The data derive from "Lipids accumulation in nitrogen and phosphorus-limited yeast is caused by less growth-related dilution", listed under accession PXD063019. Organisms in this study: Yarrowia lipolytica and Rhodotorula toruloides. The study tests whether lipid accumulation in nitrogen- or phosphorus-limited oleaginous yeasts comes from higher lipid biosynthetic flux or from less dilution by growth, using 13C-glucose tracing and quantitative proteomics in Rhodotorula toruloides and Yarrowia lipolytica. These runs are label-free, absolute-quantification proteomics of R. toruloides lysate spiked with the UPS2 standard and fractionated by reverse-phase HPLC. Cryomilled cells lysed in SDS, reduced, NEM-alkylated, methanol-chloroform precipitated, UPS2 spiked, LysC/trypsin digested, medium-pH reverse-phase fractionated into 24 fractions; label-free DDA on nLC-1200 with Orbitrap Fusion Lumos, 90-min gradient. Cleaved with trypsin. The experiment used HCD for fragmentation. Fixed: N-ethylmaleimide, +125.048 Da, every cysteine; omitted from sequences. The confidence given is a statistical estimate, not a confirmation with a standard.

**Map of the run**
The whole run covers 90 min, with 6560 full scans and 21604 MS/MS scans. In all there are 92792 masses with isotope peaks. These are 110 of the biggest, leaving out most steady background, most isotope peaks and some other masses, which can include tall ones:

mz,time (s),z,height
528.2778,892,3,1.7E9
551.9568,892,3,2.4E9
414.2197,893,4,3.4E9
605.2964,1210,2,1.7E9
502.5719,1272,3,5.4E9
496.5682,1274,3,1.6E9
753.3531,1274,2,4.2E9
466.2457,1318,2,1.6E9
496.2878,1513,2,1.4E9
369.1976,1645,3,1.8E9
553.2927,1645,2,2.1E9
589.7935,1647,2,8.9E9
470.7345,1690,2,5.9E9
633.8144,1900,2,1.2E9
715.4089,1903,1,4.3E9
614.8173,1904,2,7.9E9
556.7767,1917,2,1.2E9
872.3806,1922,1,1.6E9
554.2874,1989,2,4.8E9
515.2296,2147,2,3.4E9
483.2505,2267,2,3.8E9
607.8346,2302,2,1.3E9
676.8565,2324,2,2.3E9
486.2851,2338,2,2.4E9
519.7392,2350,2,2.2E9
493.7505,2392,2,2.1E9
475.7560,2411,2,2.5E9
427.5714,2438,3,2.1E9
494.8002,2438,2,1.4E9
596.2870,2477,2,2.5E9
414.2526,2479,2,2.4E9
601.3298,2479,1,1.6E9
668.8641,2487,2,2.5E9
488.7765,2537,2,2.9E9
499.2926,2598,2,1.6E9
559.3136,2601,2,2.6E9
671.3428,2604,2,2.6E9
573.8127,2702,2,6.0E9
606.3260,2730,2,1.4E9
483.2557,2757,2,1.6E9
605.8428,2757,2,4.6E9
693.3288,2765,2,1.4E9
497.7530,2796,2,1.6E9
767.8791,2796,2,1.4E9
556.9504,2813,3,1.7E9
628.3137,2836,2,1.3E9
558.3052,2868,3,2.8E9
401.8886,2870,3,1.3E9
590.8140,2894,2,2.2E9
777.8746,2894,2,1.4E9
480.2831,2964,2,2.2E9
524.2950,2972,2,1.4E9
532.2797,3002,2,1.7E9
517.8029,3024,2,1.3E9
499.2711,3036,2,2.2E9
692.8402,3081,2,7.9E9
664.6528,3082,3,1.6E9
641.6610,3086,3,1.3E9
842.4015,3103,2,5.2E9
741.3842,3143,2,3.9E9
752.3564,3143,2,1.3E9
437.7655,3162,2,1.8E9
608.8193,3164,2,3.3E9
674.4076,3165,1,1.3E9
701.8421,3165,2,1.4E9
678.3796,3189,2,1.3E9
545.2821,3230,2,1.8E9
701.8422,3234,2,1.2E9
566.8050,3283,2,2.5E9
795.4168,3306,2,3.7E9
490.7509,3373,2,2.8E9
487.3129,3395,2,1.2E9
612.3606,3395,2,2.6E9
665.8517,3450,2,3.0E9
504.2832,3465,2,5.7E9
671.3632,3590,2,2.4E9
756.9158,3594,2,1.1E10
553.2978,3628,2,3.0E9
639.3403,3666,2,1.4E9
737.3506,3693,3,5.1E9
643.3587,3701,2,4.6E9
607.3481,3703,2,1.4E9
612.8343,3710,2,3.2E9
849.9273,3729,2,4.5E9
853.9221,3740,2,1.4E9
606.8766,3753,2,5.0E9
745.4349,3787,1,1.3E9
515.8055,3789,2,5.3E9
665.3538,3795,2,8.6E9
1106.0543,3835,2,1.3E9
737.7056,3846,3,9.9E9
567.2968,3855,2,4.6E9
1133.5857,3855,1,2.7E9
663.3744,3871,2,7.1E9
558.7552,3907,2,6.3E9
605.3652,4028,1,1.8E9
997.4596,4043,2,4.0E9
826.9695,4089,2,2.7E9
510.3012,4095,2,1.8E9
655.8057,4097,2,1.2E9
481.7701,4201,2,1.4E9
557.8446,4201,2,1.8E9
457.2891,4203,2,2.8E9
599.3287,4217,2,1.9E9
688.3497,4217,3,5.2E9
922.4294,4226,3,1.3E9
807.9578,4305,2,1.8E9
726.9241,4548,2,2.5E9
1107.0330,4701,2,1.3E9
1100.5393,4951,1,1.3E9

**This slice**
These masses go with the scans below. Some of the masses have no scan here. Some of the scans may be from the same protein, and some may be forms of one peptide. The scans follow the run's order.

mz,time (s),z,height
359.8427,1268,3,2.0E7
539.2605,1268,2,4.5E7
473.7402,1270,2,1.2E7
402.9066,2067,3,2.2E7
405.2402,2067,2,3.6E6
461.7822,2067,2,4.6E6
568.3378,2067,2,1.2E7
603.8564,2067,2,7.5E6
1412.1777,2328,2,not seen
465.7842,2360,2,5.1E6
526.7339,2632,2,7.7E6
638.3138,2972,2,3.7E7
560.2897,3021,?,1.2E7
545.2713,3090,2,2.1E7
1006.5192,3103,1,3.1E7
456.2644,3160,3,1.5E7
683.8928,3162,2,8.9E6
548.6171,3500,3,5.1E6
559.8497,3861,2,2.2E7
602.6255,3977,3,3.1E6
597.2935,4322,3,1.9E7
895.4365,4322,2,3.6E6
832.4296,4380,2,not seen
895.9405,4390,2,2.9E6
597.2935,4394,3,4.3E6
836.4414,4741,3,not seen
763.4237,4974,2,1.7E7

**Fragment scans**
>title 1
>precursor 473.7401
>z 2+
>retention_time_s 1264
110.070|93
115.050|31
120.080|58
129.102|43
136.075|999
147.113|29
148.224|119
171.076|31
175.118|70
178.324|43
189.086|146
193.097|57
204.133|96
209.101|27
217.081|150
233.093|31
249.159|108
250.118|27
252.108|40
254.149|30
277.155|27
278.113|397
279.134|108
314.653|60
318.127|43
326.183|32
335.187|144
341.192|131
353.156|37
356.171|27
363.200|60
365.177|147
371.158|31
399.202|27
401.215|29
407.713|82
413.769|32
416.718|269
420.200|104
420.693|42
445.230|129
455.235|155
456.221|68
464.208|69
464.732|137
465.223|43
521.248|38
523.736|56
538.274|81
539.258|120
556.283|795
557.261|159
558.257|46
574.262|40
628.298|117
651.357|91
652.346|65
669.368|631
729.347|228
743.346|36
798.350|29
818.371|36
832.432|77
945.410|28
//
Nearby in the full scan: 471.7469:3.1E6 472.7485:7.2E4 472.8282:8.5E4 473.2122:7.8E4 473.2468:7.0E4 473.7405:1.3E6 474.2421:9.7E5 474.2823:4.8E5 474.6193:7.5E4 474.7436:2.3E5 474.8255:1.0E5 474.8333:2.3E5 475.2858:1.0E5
Match: GGYLTNHGK
Confidence: firm, 99%
Fragment annotation: 110.070 = imm. H, 115.050 = b2, 129.102 = y1-H2O, 136.075 = imm. Y, 147.113 = y1, 204.133 = y2, 249.159 = int YL-CO, 250.118 = a3, 252.108 = int NH, 277.155 = int YL, 278.113 = b3, 326.183 = y6-H2O++, 335.187 = y6++, 341.192 = y3, 353.156 = int TNH, 407.713 = y7-H2O++, 416.718 = y7++, 445.230 = y8++, 455.235 = y4, 464.732 = prec-H2O++, 465.223 = prec-NH3++, 538.274 = y5-H2O, 539.258 = y5-NH3, 556.283 = y5, 651.357 = y6-H2O, 652.346 = y6-NH3, 669.368 = y6, 743.346 = b7, 832.432 = y7

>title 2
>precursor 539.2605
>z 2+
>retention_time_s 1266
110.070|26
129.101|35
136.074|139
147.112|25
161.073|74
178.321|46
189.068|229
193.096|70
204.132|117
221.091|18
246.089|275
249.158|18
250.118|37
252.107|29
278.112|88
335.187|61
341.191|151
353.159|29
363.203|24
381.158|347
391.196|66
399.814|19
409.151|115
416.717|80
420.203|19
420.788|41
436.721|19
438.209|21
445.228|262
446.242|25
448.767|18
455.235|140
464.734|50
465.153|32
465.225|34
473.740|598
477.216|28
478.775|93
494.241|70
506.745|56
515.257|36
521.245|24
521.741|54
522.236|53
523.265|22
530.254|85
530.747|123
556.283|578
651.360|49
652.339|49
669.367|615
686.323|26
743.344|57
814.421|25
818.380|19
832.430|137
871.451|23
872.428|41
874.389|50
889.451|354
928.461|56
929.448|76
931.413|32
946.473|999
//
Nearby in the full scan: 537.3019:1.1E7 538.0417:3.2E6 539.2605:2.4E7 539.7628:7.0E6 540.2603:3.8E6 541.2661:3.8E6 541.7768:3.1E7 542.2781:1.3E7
Relative to scan 1, this peptide measures about 131.04 Da heavier. Shared peaks include that scan's y3, y4, y5, y6, y6++, y7, y7++ and y8++. Moved by the same mass: scan 1's b2 to 246.089 (b3 here), b3 to 409.151 (b4 here), b7 to 874.389 (b8 here).
Match: MGGYLTNHGK
Confidence: firm, 99%
Fragment annotation: 110.070 = imm. H, 129.101 = y1-H2O, 136.074 = imm. Y, 147.112 = y1, 161.073 = a2, 189.068 = b2, 193.096 = int GY-CO, 204.132 = y2, 221.091 = int GY, 246.089 = b3, 252.107 = int NH, 278.112 = int GGY, 335.187 = y6++, 341.191 = y3, 381.158 = a4, 391.196 = int GGYL, 409.151 = b4, 416.717 = y7++, 436.721 = y8-NH3++, 438.209 = y4-NH3, 445.228 = y8++, 455.235 = y4, 464.734 = y9-H2O++, 465.225 = y9-NH3++, 473.740 = y9++, 494.241 = a5, 522.236 = b5, 530.254 = prec-H2O++, 530.747 = prec-NH3++, 556.283 = y5, 651.360 = y6-H2O, 652.339 = y6-NH3, 669.367 = y6, 814.421 = y7-H2O, 832.430 = y7, 872.428 = y8-NH3, 874.389 = b8, 889.451 = y8, 928.461 = y9-H2O, 929.448 = y9-NH3, 931.413 = b9, 946.473 = y9

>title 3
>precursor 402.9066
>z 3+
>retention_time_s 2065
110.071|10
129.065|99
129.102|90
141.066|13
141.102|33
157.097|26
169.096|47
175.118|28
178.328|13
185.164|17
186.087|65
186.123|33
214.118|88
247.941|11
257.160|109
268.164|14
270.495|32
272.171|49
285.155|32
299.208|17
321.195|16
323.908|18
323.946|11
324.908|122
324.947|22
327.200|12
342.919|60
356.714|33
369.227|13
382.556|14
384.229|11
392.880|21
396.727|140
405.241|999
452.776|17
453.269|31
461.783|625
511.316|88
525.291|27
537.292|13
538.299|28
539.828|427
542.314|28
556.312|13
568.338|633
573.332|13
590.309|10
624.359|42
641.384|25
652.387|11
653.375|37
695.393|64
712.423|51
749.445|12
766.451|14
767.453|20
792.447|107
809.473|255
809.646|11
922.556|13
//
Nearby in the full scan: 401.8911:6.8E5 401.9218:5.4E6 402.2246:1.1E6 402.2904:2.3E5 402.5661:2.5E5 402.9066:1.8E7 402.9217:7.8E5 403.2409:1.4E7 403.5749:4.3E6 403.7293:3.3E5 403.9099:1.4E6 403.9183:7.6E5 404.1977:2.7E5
Match: AGGVLPAVNRPR
Confidence: firm, 99%
Fragment annotation: 129.065 = b2, 129.102 = int GV-CO, 141.102 = int PA-CO, 157.097 = int GV, 169.096 = int PA, 175.118 = y1, 186.087 = b3, 186.123 = int VN-CO, 214.118 = int VN, 257.160 = a4, 268.164 = int PAV, 272.171 = y2, 285.155 = b4, 321.195 = y5++, 327.200 = int GGVL, 356.714 = y6++, 396.727 = y7-NH3++, 405.241 = y7++, 453.269 = y8-NH3++, 461.783 = y8++, 511.316 = y9++, 525.291 = y4-NH3, 539.828 = y10++, 542.314 = y4, 568.338 = y11++, 624.359 = y5-NH3, 641.384 = y5, 695.393 = y6-NH3, 712.423 = y6, 792.447 = y7-NH3, 809.473 = y7, 922.556 = y8

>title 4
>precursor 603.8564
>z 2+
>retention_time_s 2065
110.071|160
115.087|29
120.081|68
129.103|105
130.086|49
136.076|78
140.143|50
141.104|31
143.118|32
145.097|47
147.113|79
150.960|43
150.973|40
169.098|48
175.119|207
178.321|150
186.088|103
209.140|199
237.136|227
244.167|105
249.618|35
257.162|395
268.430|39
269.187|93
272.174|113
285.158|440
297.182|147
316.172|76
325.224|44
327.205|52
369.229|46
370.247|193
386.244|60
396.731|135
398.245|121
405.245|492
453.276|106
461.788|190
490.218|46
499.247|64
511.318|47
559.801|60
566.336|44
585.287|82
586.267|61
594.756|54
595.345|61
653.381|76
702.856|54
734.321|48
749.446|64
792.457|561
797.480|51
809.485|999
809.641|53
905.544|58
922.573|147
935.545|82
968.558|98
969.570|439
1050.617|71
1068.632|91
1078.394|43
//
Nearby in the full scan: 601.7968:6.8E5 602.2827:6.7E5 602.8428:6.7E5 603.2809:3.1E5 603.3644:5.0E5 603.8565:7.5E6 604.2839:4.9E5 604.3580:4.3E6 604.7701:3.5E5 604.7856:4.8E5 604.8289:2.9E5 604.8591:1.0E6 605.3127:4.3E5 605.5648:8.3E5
Same neutral mass as scan 3, at another charge and at about the same time. Recurring here: that scan's b4, y1, y2, y7, y7++, y8, y8++ and y9++.
Match: AGGVLPAVNRPR
Confidence: firm, 99%
Fragment annotation: 141.104 = int PA-CO, 169.098 = int PA, 175.119 = y1, 186.088 = b3, 257.162 = a4, 272.174 = y2, 285.158 = b4, 327.205 = int GGVL, 370.247 = a5, 396.731 = y7-NH3++, 398.245 = b5, 405.245 = y7++, 453.276 = y8-NH3++, 461.788 = y8++, 511.318 = y9++, 566.336 = b7, 595.345 = prec-NH3++, 792.457 = y7-NH3, 809.485 = y7, 905.544 = y8-NH3, 922.573 = y8, 935.545 = b10

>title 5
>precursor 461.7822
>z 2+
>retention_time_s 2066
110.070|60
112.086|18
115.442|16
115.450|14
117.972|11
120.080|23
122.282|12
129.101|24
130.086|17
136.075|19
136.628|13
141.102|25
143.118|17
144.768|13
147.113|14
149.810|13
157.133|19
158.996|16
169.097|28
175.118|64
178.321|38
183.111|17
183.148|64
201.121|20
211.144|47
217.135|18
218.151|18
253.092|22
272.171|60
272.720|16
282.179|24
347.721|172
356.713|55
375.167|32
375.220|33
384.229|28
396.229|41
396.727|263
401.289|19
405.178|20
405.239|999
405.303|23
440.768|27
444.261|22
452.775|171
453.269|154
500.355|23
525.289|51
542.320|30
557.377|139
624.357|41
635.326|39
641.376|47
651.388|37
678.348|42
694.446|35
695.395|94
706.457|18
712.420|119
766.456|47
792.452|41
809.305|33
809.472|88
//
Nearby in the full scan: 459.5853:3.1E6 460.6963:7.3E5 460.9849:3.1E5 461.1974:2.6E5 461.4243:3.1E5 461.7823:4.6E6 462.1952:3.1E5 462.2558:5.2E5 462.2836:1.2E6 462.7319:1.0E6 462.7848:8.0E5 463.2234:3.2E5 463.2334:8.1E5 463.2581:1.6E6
Against scan 3, the neutral mass is about 284.15 Da lighter. The two peak together, so the shorter may have broken off the longer in the ion source. Shared peaks include scan 3's y1, y2, y4, y5, y6, y6++, y7 and y7++.
Match: LPAVNRPR
Confidence: firm, 99%
Fragment annotation: 112.086 = imm. R-NH3, 141.102 = int PA-CO, 169.097 = int PA, 175.118 = y1, 183.148 = a2, 211.144 = b2, 272.171 = y2, 282.179 = b3, 356.713 = y6++, 396.727 = y7-NH3++, 405.239 = y7++, 452.775 = prec-H2O++, 453.269 = prec-NH3++, 525.289 = y4-NH3, 542.320 = y4, 624.357 = y5-NH3, 641.376 = y5, 651.388 = b6, 695.395 = y6-NH3, 712.420 = y6, 792.452 = y7-NH3, 809.472 = y7

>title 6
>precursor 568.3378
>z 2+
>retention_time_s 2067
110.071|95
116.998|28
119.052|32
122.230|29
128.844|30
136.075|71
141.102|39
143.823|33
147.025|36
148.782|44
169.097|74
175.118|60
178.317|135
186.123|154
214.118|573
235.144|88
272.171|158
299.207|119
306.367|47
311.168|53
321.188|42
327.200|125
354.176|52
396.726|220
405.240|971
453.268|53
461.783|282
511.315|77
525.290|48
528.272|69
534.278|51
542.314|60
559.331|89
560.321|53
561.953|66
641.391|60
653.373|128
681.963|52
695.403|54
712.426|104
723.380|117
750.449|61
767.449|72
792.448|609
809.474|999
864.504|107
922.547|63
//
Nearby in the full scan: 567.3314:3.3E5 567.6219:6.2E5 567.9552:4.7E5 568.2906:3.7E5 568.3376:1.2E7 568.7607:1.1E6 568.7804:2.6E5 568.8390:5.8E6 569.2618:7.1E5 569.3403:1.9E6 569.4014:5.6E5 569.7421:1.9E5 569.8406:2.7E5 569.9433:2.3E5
Against scan 3, this peptide measures about 71.04 Da lighter. The two peak together, so the shorter may have broken off the longer in the ion source. Shared peaks include scan 3's y2, y4, y6, y7, y7++, y8, y8++ and y9++. Shifted by that mass: scan 3's b4 to 214.118 (b3 here).
Match: GGVLPAVNRPR
Confidence: firm, 99%
Fragment annotation: 141.102 = int PA-CO, 169.097 = int PA, 175.118 = y1, 186.123 = a3, 214.118 = b3, 272.171 = y2, 299.207 = a4, 327.200 = b4, 396.726 = y7-NH3++, 405.240 = y7++, 453.268 = y8-NH3++, 461.783 = y8++, 511.315 = y9++, 525.290 = y4-NH3, 542.314 = y4, 559.331 = prec-H2O++, 712.426 = y6, 792.448 = y7-NH3, 809.474 = y7, 864.504 = b9, 922.547 = y8

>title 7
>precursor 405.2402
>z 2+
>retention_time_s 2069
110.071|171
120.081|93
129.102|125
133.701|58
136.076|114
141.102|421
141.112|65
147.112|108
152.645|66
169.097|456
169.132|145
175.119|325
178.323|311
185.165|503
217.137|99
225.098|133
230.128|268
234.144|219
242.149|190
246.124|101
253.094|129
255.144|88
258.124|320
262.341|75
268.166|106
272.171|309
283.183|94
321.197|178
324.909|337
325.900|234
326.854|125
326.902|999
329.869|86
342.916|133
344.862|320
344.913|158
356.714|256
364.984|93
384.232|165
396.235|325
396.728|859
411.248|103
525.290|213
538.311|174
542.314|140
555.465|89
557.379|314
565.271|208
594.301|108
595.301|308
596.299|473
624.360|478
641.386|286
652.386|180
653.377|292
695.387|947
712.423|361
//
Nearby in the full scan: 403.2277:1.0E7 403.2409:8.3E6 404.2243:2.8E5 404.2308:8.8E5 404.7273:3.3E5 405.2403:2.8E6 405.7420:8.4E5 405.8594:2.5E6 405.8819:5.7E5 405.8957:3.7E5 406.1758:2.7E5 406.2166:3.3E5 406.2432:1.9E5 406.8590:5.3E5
Relative to scan 5, the neutral mass is about 113.08 Da lighter. The two peak together, so the shorter may have broken off the longer in the ion source. Shared peaks include that scan's y1, y2, y4, y5, y6 and y6++. Shifted by that mass: scan 5's b3 to 169.097 (b2 here), b6 to 538.311 (b5 here).
Match: PAVNRPR
Confidence: good, 95%
Fragment annotation: 141.102 = a2, 169.097 = b2, 175.119 = y1, 255.144 = y2-NH3, 268.166 = b3, 272.171 = y2, 321.197 = y5++, 356.714 = y6++, 396.235 = prec-H2O++, 396.728 = prec-NH3++, 411.248 = y3-NH3, 525.290 = y4-NH3, 538.311 = b5, 542.314 = y4, 624.360 = y5-NH3, 641.386 = y5, 695.387 = y6-NH3, 712.423 = y6

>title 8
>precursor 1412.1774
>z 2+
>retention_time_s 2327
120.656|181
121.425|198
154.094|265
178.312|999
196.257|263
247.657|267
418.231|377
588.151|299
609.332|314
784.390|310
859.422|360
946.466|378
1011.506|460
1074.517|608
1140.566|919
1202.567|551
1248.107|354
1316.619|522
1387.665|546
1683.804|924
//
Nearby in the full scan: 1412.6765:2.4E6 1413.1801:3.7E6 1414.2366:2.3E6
Match: LLAQAEAEANEPAQANGAGASGQQQEAAK
Confidence: good, 90%
Fragment annotation: 418.231 = y4, 609.332 = b6-NH3, 784.390 = y7-H2O, 859.422 = y8, 946.466 = y9, 1011.506 = b10, 1074.517 = y11, 1140.566 = b11, 1202.567 = y13, 1316.619 = y14, 1387.665 = y15, 1683.804 = y18

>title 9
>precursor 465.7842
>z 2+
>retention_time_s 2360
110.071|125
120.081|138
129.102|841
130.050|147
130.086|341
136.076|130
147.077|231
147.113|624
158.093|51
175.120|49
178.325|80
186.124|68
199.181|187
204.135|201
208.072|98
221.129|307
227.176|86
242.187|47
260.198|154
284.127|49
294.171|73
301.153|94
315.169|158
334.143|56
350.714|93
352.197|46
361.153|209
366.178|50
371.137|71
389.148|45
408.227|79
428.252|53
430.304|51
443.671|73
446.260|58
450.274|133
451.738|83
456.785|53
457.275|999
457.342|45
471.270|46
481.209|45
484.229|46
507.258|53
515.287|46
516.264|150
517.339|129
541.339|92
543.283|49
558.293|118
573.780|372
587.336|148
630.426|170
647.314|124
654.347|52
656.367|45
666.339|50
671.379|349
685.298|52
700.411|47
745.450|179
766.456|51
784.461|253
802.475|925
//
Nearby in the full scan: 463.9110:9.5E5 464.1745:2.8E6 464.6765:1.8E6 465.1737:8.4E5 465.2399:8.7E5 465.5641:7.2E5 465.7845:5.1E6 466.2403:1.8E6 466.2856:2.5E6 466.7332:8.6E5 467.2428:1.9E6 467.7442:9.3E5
Match: KGDISGLLK
Confidence: firm, 99%
Fragment annotation: 129.102 = y1-H2O, 130.086 = y1-NH3, 147.113 = y1, 186.124 = b2, 199.181 = int LL-CO, 227.176 = int LL, 242.187 = y2-H2O, 260.198 = y2, 284.127 = b3-NH3, 301.153 = b3, 430.304 = y4, 456.785 = prec-H2O++, 457.275 = prec-NH3++, 517.339 = y5, 558.293 = b6, 630.426 = y6, 654.347 = b7-NH3, 671.379 = b7, 745.450 = y7, 766.456 = b8-H2O, 784.461 = b8, 802.475 = y8

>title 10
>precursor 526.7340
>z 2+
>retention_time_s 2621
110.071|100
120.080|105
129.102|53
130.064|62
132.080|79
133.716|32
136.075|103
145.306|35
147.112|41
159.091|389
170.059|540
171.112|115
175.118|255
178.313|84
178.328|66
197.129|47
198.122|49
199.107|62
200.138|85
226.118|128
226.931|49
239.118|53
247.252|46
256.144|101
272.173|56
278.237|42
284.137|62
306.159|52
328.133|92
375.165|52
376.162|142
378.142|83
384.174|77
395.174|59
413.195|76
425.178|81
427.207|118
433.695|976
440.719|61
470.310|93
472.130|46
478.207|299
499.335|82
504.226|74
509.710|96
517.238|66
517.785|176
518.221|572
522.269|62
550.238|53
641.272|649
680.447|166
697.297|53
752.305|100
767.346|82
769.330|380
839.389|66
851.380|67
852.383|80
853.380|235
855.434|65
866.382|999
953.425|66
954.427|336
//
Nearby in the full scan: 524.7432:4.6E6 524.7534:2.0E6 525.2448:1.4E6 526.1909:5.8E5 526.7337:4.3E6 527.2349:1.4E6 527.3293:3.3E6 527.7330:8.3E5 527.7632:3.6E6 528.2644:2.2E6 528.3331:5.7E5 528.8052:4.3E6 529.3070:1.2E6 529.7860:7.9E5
Match: WPQYGMDR
Confidence: good, 90%
Fragment annotation: 136.075 = imm. Y, 159.091 = imm. W, 175.118 = y1, 198.122 = int PQ-CO, 226.118 = int PQ, 256.144 = a2, 284.137 = b2, 376.162 = y6-H2O++, 395.174 = b3-NH3, 425.178 = y7-NH3++, 433.695 = y7++, 478.207 = y4, 518.221 = prec-NH3++, 641.272 = y5, 752.305 = y6-NH3, 769.330 = y6, 866.382 = y7

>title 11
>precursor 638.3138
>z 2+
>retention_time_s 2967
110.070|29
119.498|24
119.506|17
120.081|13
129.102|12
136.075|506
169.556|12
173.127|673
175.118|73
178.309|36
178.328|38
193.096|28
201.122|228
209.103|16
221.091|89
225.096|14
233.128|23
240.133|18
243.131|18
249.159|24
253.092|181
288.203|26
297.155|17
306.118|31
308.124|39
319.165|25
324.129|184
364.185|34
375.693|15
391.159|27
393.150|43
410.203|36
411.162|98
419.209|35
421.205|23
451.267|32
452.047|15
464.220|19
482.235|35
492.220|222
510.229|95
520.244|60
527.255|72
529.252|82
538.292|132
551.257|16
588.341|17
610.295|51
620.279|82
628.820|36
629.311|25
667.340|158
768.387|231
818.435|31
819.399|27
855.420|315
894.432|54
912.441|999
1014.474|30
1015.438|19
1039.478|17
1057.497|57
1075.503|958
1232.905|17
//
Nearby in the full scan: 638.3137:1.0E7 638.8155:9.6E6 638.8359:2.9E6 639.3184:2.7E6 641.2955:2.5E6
Match: SLYGSTESYLR
Confidence: firm, 99%
Fragment annotation: 136.075 = imm. Y, 173.127 = a2, 175.118 = y1, 193.096 = int YG-CO, 201.122 = b2, 221.091 = int YG, 288.203 = y2, 308.124 = int YGS, 364.185 = b3, 375.693 = y6-H2O++, 419.209 = y7-H2O++, 421.205 = b4, 451.267 = y3, 529.252 = y9-H2O++, 538.292 = y4, 629.311 = prec-H2O++, 667.340 = y5, 768.387 = y6, 855.420 = y7, 894.432 = y8-H2O, 912.441 = y8, 1057.497 = y9-H2O, 1075.503 = y9

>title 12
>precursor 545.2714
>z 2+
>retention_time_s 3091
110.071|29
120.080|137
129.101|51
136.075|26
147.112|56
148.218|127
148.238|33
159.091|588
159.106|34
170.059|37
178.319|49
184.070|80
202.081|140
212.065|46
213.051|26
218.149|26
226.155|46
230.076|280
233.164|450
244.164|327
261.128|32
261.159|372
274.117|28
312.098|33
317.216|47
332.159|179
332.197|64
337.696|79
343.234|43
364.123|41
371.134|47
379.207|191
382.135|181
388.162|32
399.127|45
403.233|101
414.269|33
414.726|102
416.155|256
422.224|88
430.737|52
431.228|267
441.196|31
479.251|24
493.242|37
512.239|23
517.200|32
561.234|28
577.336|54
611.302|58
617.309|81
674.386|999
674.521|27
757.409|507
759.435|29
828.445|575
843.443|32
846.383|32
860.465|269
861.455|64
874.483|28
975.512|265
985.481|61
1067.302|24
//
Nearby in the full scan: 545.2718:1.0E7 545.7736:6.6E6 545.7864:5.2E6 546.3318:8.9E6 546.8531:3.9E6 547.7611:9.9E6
Match: NDWPYAVPK
Confidence: firm, 99%
Fragment annotation: 129.101 = y1-H2O, 136.075 = imm. Y, 147.112 = y1, 159.091 = imm. W, 202.081 = a2, 212.065 = b2-H2O, 213.051 = b2-NH3, 226.155 = y2-H2O, 230.076 = b2, 244.164 = y2, 332.159 = int PYA, 337.696 = y6++, 343.234 = y3, 388.162 = a3, 399.127 = b3-NH3, 414.269 = y4, 416.155 = b3, 422.224 = y7-NH3++, 430.737 = y7++, 431.228 = int PYAV, 479.251 = y8-H2O++, 577.336 = y5, 674.386 = y6, 843.443 = y7-NH3, 846.383 = b7, 860.465 = y7

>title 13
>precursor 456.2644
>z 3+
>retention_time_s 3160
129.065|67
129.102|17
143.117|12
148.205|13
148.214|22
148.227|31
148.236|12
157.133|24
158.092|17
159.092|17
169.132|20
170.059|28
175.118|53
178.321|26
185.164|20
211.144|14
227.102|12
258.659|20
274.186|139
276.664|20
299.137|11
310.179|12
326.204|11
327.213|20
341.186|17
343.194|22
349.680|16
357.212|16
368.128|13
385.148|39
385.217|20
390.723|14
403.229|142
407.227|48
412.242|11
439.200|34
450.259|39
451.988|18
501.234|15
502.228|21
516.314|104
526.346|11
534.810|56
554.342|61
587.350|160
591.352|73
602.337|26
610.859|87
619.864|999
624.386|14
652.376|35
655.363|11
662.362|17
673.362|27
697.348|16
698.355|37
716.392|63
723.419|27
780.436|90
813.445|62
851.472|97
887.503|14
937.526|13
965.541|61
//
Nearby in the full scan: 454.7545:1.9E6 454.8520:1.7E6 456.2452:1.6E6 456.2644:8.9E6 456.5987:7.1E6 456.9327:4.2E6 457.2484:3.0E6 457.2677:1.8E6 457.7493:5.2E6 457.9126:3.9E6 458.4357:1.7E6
Match: GAGLRVPEAIEVR
Confidence: firm, 99%
Fragment annotation: 129.065 = b2, 158.092 = a3, 175.118 = y1, 227.102 = int PE, 258.659 = y4++, 274.186 = y2, 326.204 = b7++, 327.213 = int GLR, 385.217 = y3-H2O, 390.723 = b8++, 403.229 = y3, 407.227 = y7++, 450.259 = prec-H2O+++, 516.314 = y4, 526.346 = a6, 534.810 = y9++, 554.342 = b6, 587.350 = y5, 591.352 = y10++, 610.859 = y11-H2O++, 619.864 = y11++, 716.392 = y6, 780.436 = b8, 813.445 = y7, 851.472 = b9

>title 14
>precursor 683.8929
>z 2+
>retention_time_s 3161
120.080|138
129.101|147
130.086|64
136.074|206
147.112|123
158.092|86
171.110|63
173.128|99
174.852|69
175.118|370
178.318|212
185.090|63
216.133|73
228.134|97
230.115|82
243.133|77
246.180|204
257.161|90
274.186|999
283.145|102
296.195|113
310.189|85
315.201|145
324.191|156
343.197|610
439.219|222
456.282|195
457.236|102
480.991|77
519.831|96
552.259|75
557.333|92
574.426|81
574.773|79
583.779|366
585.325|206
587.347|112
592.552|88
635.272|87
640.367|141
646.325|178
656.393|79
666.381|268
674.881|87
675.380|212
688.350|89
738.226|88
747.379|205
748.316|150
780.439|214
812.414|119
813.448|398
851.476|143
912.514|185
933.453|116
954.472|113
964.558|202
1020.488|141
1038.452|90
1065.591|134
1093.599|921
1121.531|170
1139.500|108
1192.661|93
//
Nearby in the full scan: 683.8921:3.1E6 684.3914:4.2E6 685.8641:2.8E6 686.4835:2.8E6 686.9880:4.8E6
Same neutral mass as scan 13, at another charge and at about the same time. Shared peaks include scan 13's b8, b9, y1, y2, y5 and y7.
Match: GAGLRVPEAIEVR
Confidence: firm, 99%
Fragment annotation: 158.092 = a3, 175.118 = y1, 257.161 = y2-NH3, 274.186 = y2, 587.347 = y5, 674.881 = prec-H2O++, 675.380 = prec-NH3++, 780.439 = b8, 813.448 = y7, 851.476 = b9, 912.514 = y8, 964.558 = b10, 1093.599 = b11, 1192.661 = b12

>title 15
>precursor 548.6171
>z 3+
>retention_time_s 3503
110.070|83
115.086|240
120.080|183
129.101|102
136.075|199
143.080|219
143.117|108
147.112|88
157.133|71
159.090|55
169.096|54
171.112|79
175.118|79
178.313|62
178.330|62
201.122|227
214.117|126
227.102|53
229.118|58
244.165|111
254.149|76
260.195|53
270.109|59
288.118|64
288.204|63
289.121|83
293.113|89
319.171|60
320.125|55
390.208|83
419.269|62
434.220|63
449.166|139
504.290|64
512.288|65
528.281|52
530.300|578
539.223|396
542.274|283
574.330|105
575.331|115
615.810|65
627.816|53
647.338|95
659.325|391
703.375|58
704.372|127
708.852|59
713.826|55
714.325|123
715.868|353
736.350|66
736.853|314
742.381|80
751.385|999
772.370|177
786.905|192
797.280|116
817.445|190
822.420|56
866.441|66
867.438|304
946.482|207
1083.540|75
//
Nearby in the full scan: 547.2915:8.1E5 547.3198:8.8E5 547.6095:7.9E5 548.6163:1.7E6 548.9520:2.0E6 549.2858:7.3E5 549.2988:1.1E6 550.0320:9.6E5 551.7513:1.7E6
Match: AAALSFHEGLTEELR
Confidence: firm, 99%
Fragment annotation: 110.070 = imm. H, 115.086 = a2, 120.080 = imm. F, 143.080 = b2, 143.117 = int GL-CO, 171.112 = int GL, 175.118 = y1, 201.122 = int LS, 214.117 = b3, 288.204 = y2, 528.281 = y4-H2O, 542.274 = y9++, 615.810 = y10++, 647.338 = y5, 659.325 = y11++, 715.868 = y12++, 742.381 = y13-H2O++, 751.385 = y13++, 786.905 = y14++, 817.445 = y7, 822.420 = prec++, 946.482 = y8, 1083.540 = y9

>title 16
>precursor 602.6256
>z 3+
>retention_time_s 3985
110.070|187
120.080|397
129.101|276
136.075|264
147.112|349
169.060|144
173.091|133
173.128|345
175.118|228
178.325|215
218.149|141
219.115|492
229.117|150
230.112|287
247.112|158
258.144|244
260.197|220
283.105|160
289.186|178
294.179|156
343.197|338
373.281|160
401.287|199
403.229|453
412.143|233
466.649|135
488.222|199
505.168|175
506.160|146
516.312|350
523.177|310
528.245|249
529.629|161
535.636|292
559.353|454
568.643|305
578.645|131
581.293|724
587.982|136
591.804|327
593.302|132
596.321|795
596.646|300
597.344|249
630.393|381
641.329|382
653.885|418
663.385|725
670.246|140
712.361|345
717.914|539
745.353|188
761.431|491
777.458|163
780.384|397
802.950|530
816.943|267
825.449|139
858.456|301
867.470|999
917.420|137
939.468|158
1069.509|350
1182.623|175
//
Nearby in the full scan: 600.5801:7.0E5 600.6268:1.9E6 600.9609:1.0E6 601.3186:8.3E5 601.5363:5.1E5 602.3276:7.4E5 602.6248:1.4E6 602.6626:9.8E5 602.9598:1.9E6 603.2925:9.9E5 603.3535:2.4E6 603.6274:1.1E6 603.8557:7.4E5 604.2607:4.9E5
Match: M[Oxidation]VDYVIDELALHDEK
Confidence: firm, 99%
Fragment annotation: 110.070 = imm. H, 129.101 = y1-H2O, 136.075 = imm. Y, 147.112 = y1, 219.115 = a2, 247.112 = b2, 258.144 = y2-H2O, 528.245 = y4, 581.293 = prec-CH4SO+++, 591.804 = y10++, 641.329 = y5, 712.361 = y6, 780.384 = y13++, 825.449 = y7, 1069.509 = y9, 1182.623 = y10

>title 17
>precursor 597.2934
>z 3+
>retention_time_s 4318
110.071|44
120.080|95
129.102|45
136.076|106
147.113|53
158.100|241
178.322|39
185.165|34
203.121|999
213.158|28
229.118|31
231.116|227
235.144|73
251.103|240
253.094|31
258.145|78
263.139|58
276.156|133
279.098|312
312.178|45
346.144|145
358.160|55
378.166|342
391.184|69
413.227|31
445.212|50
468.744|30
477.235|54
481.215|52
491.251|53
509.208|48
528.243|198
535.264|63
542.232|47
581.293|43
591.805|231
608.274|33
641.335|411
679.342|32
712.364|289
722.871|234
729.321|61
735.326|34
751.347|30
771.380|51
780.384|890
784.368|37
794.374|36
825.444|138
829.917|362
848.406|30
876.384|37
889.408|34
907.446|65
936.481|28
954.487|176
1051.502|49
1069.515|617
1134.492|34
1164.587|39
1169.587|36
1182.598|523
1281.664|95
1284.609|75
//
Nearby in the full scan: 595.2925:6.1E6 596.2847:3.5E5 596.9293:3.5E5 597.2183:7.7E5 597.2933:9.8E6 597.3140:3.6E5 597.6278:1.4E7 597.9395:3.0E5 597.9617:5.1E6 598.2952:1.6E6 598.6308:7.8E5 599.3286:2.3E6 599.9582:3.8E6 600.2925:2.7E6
Relative to scan 16, this peptide measures about 16.00 Da lighter. Shared peaks include that scan's y1, y4, y6, y7, y9, y10, y10++ and y13++. Shifted by that mass: that scan's b2 to 231.116.
Match: MVDYVIDELALHDEK
Confidence: firm, 99%
Fragment annotation: 110.071 = imm. H, 129.102 = y1-H2O, 136.076 = imm. Y, 147.113 = y1, 185.165 = int VI-CO, 203.121 = a2, 213.158 = int VI, 229.118 = int ID, 231.116 = b2, 235.144 = int YV-CO, 251.103 = int DY-CO, 253.094 = int HD, 258.145 = y2-H2O, 263.139 = int YV, 276.156 = y2, 279.098 = int DY, 346.144 = b3, 358.160 = int IDE, 378.166 = int VDY, 391.184 = y3, 413.227 = y7++, 468.744 = y8-H2O++, 477.235 = int VDYV, 481.215 = a4, 491.251 = int DYVI, 509.208 = b4, 528.243 = y4, 535.264 = y9++, 591.805 = y10++, 608.274 = b5, 712.364 = y6, 722.871 = y12++, 771.380 = y13-H2O++, 780.384 = y13++, 825.444 = y7, 829.917 = y14++, 936.481 = y8-H2O, 954.487 = y8, 1051.502 = y9-H2O, 1069.515 = y9, 1164.587 = y10-H2O, 1182.598 = y10, 1281.664 = y11

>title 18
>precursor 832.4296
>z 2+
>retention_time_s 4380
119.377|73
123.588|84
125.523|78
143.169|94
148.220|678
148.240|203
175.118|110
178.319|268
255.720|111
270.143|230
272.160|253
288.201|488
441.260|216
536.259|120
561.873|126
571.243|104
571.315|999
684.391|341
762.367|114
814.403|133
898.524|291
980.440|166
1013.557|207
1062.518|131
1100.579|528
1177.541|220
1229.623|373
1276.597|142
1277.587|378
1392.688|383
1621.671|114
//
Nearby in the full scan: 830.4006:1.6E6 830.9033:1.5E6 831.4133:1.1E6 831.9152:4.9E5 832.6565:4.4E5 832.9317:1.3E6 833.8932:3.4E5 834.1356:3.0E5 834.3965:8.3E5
Match: TGIYESDTLIPADLR
Confidence: firm, 99%
Fragment annotation: 175.118 = y1, 272.160 = b3, 288.201 = y2, 441.260 = y8-NH3++, 571.315 = y5, 684.391 = y6, 898.524 = y8, 980.440 = b9, 1013.557 = y9, 1100.579 = y10, 1229.623 = y11, 1392.688 = y12

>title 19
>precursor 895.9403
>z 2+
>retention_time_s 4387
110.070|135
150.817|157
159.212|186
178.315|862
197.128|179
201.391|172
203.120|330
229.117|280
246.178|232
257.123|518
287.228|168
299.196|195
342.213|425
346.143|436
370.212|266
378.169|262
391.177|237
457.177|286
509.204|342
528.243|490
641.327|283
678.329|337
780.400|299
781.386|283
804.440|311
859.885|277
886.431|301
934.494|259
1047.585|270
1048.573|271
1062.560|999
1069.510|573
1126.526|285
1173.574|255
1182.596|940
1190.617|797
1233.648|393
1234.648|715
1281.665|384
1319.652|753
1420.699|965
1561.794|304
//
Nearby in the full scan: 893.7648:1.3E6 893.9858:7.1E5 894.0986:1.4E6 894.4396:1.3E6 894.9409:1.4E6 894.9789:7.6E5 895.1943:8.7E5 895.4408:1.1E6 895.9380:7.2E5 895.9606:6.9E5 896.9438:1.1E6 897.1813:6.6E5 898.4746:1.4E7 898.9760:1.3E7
Match: MVDYVIDELALHDEK via the M+1 peak
Confidence: firm, 99%
Fragment annotation: 110.070 = imm. H, 203.120 = a2, 346.143 = b3, 391.177 = y3, 509.204 = b4, 528.243 = y4, 641.327 = y5, 886.431 = prec-H2O++, 1069.510 = y9, 1182.596 = y10, 1281.665 = y11

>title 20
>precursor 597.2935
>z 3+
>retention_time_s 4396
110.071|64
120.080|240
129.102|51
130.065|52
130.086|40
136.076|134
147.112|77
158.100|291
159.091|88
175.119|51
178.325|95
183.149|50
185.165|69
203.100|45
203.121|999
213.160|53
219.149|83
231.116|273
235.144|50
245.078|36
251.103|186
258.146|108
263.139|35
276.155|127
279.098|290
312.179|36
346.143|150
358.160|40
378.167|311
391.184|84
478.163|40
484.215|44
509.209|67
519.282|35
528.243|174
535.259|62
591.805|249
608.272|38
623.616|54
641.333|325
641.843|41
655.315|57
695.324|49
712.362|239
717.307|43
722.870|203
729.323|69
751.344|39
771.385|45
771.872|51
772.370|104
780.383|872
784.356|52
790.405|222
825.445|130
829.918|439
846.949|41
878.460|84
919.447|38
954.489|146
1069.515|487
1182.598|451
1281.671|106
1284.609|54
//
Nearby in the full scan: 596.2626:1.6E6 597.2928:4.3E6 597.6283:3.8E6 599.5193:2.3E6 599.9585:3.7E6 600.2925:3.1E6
The same precursor as scan 17. Shared peaks include scan 17's y9, y9++, y10, y10++, y11, y12++, y13++ and y14++.
Match: MVDYVIDELALHDEK
Confidence: firm, 99%
Fragment annotation: 110.071 = imm. H, 129.102 = y1-H2O, 130.086 = y1-NH3, 136.076 = imm. Y, 147.112 = y1, 185.165 = int VI-CO, 203.121 = a2, 213.160 = int VI, 231.116 = b2, 235.144 = int YV-CO, 245.078 = int DE, 251.103 = int DY-CO, 258.146 = y2-H2O, 263.139 = int YV, 276.155 = y2, 279.098 = int DY, 346.143 = b3, 358.160 = int IDE, 378.167 = int VDY, 391.184 = y3, 509.209 = b4, 528.243 = y4, 535.259 = y9++, 591.805 = y10++, 608.272 = b5, 712.362 = y6, 722.870 = y12++, 771.385 = y13-H2O++, 771.872 = y13-NH3++, 780.383 = y13++, 825.445 = y7, 829.918 = y14++, 954.489 = y8, 1069.515 = y9, 1182.598 = y10, 1281.671 = y11

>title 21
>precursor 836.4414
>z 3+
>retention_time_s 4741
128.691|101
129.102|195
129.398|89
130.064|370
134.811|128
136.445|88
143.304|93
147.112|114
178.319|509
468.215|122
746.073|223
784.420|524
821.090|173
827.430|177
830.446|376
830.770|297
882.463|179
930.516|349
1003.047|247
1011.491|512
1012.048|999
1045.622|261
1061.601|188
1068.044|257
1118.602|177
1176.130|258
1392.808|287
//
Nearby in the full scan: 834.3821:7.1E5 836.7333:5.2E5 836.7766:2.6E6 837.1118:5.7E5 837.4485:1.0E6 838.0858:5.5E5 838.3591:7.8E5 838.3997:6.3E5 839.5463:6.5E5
Match: GVDNVYTQHTPHLTETIDLLLK
Confidence: good, 90%
Fragment annotation: 129.102 = a2, 147.112 = y1, 468.215 = b5-NH3, 746.073 = y19+++, 784.420 = y20+++, 830.446 = prec-H2O+++, 830.770 = prec-NH3+++, 930.516 = y16++, 1003.047 = y17-H2O++, 1011.491 = b18++, 1012.048 = y17++, 1045.622 = y9, 1061.601 = y18++, 1068.044 = b19++, 1118.602 = y19++, 1176.130 = y20++, 1392.808 = y12

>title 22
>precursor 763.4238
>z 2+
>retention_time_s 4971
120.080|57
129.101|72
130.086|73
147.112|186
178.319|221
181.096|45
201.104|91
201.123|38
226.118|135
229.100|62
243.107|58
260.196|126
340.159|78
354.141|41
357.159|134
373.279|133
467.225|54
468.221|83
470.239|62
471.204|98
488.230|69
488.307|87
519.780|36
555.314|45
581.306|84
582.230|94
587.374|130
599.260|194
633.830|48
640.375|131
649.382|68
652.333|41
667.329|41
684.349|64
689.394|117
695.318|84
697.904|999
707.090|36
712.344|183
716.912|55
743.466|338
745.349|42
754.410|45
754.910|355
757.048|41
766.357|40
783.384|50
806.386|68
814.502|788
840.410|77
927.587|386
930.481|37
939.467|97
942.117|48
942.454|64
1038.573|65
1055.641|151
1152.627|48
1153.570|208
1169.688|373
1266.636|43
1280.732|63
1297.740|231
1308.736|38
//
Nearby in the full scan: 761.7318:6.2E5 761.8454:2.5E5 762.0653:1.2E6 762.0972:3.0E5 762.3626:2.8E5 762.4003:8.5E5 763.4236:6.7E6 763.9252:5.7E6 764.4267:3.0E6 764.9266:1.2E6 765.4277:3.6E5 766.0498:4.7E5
Match: MPQNQIAGVVDLLK
Confidence: firm, 99%
Fragment annotation: 129.101 = y1-H2O, 130.086 = y1-NH3, 147.112 = y1, 201.104 = a2, 226.118 = int PQ, 229.100 = b2, 243.107 = int QN, 260.196 = y2, 340.159 = int PQN, 357.159 = b3, 373.279 = y3, 468.221 = int PQNQ, 471.204 = b4, 488.307 = y4, 581.306 = int PQNQI, 582.230 = b5-NH3, 587.374 = y5, 599.260 = b5, 640.375 = y12-H2O++, 649.382 = y12++, 684.349 = a6, 689.394 = y13-NH3++, 695.318 = b6-NH3, 697.904 = y13++, 712.344 = b6, 743.466 = y7, 754.410 = prec-H2O++, 754.910 = prec-NH3++, 766.357 = b7-NH3, 783.384 = b7, 814.502 = y8, 840.410 = b8, 927.587 = y9, 939.467 = b9, 1055.641 = y10, 1153.570 = b11, 1169.688 = y11, 1266.636 = b12, 1280.732 = y12-NH3, 1297.740 = y12

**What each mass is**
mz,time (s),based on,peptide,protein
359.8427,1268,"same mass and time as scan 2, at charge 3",MGGYLTNHGK,5'-3' exoribonuclease (A0A0K3CBL7)
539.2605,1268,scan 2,MGGYLTNHGK,5'-3' exoribonuclease (A0A0K3CBL7)
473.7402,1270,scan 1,GGYLTNHGK,5'-3' exoribonuclease (A0A0K3CBL7)
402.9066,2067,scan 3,AGGVLPAVNRPR,Serine/threonine-protein kinase RIO1 (A0A0K3CM95)
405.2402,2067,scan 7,PAVNRPR,Serine/threonine-protein kinase RIO1 (A0A0K3CM95)
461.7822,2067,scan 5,LPAVNRPR,Serine/threonine-protein kinase RIO1 (A0A0K3CM95)
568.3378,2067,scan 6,GGVLPAVNRPR,Serine/threonine-protein kinase RIO1 (A0A0K3CM95)
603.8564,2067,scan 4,AGGVLPAVNRPR,Serine/threonine-protein kinase RIO1 (A0A0K3CM95)
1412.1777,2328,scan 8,LLAQAEAEANEPAQANGAGASGQQQEAAK,Serine/threonine-protein kinase RIO1 (A0A0K3CM95)
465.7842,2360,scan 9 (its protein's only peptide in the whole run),KGDISGLLK,FGENESH: predicted gene_7.411 protein (A0A0K3CI28) (rests on one peptide)
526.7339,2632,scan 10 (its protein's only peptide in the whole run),WPQYGMDR,Alpha/Beta hydrolase fold (A0A2T0A418) (rests on one peptide)
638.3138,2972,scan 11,SLYGSTESYLR,BY PROTMAP: gi|342319034|gb|EGU10986.1| Vacuolar protein sorting-associated protein 45 [Rhodotorula glutinis ATCC 204091] (A0A0K3CPN8)
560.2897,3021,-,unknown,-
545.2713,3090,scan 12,NDWPYAVPK,BY PROTMAP: gi|342319034|gb|EGU10986.1| Vacuolar protein sorting-associated protein 45 [Rhodotorula glutinis ATCC 204091] (A0A0K3CPN8)
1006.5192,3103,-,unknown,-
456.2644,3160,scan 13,GAGLRVPEAIEVR,Serine/threonine-protein kinase RIO1 (A0A0K3CM95)
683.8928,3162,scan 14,GAGLRVPEAIEVR,Serine/threonine-protein kinase RIO1 (A0A0K3CM95)
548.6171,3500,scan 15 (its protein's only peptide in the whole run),AAALSFHEGLTEELR,Uncharacterized protein (A0A0K3CHD6) (rests on one peptide)
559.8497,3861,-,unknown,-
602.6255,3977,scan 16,M[Oxidation]VDYVIDELALHDEK,Uncharacterized protein (A0A2T0A677)
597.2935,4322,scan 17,MVDYVIDELALHDEK,Uncharacterized protein (A0A2T0A677)
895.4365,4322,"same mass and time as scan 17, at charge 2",MVDYVIDELALHDEK,Uncharacterized protein (A0A2T0A677)
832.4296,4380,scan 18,TGIYESDTLIPADLR,Uncharacterized protein (A0A2T0A677)
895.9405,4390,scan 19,MVDYVIDELALHDEK via the M+1 peak,Uncharacterized protein (A0A2T0A677)
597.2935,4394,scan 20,MVDYVIDELALHDEK,Uncharacterized protein (A0A2T0A677)
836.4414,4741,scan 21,GVDNVYTQHTPHLTETIDLLLK,BY PROTMAP: gi|342319034|gb|EGU10986.1| Vacuolar protein sorting-associated protein 45 [Rhodotorula glutinis ATCC 204091] (A0A0K3CPN8)
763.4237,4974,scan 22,MPQNQIAGVVDLLK,BY PROTMAP: gi|342319034|gb|EGU10986.1| Vacuolar protein sorting-associated protein 45 [Rhodotorula glutinis ATCC 204091] (A0A0K3CPN8)

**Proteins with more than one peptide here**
- Scans 1 and 2: 2 peptides of 5'-3' exoribonuclease (FGENESH: predicted gene_5.555, A0A0K3CBL7). These scans cover residues 381-390 of its 1144 residues.
- Scans 3, 4, 5, 6, 7, 8, 13 and 14: 6 peptides of Serine/threonine-protein kinase RIO1 (FGENESH: predicted gene_11.179, A0A0K3CM95). These scans cover residues 279-290, 463-475 and 613-641 of its 787 residues.
- Scans 11, 12, 21 and 22: 4 peptides of BY PROTMAP: gi|342319034|gb|EGU10986.1| Vacuolar protein sorting-associated protein 45 [Rhodotorula glutinis ATCC 204091] (FGENESH: predicted gene_14.73, A0A0K3CPN8). These scans cover residues 72-82, 113-121, 675-688 and 733-754 of its 936 residues.
- Scans 16, 17, 18, 19 and 20: 2 peptides of Uncharacterized protein (AAT19DRAFT_16243, A0A2T0A677). These scans cover residues 121-135 and 148-162 of its 580 residues.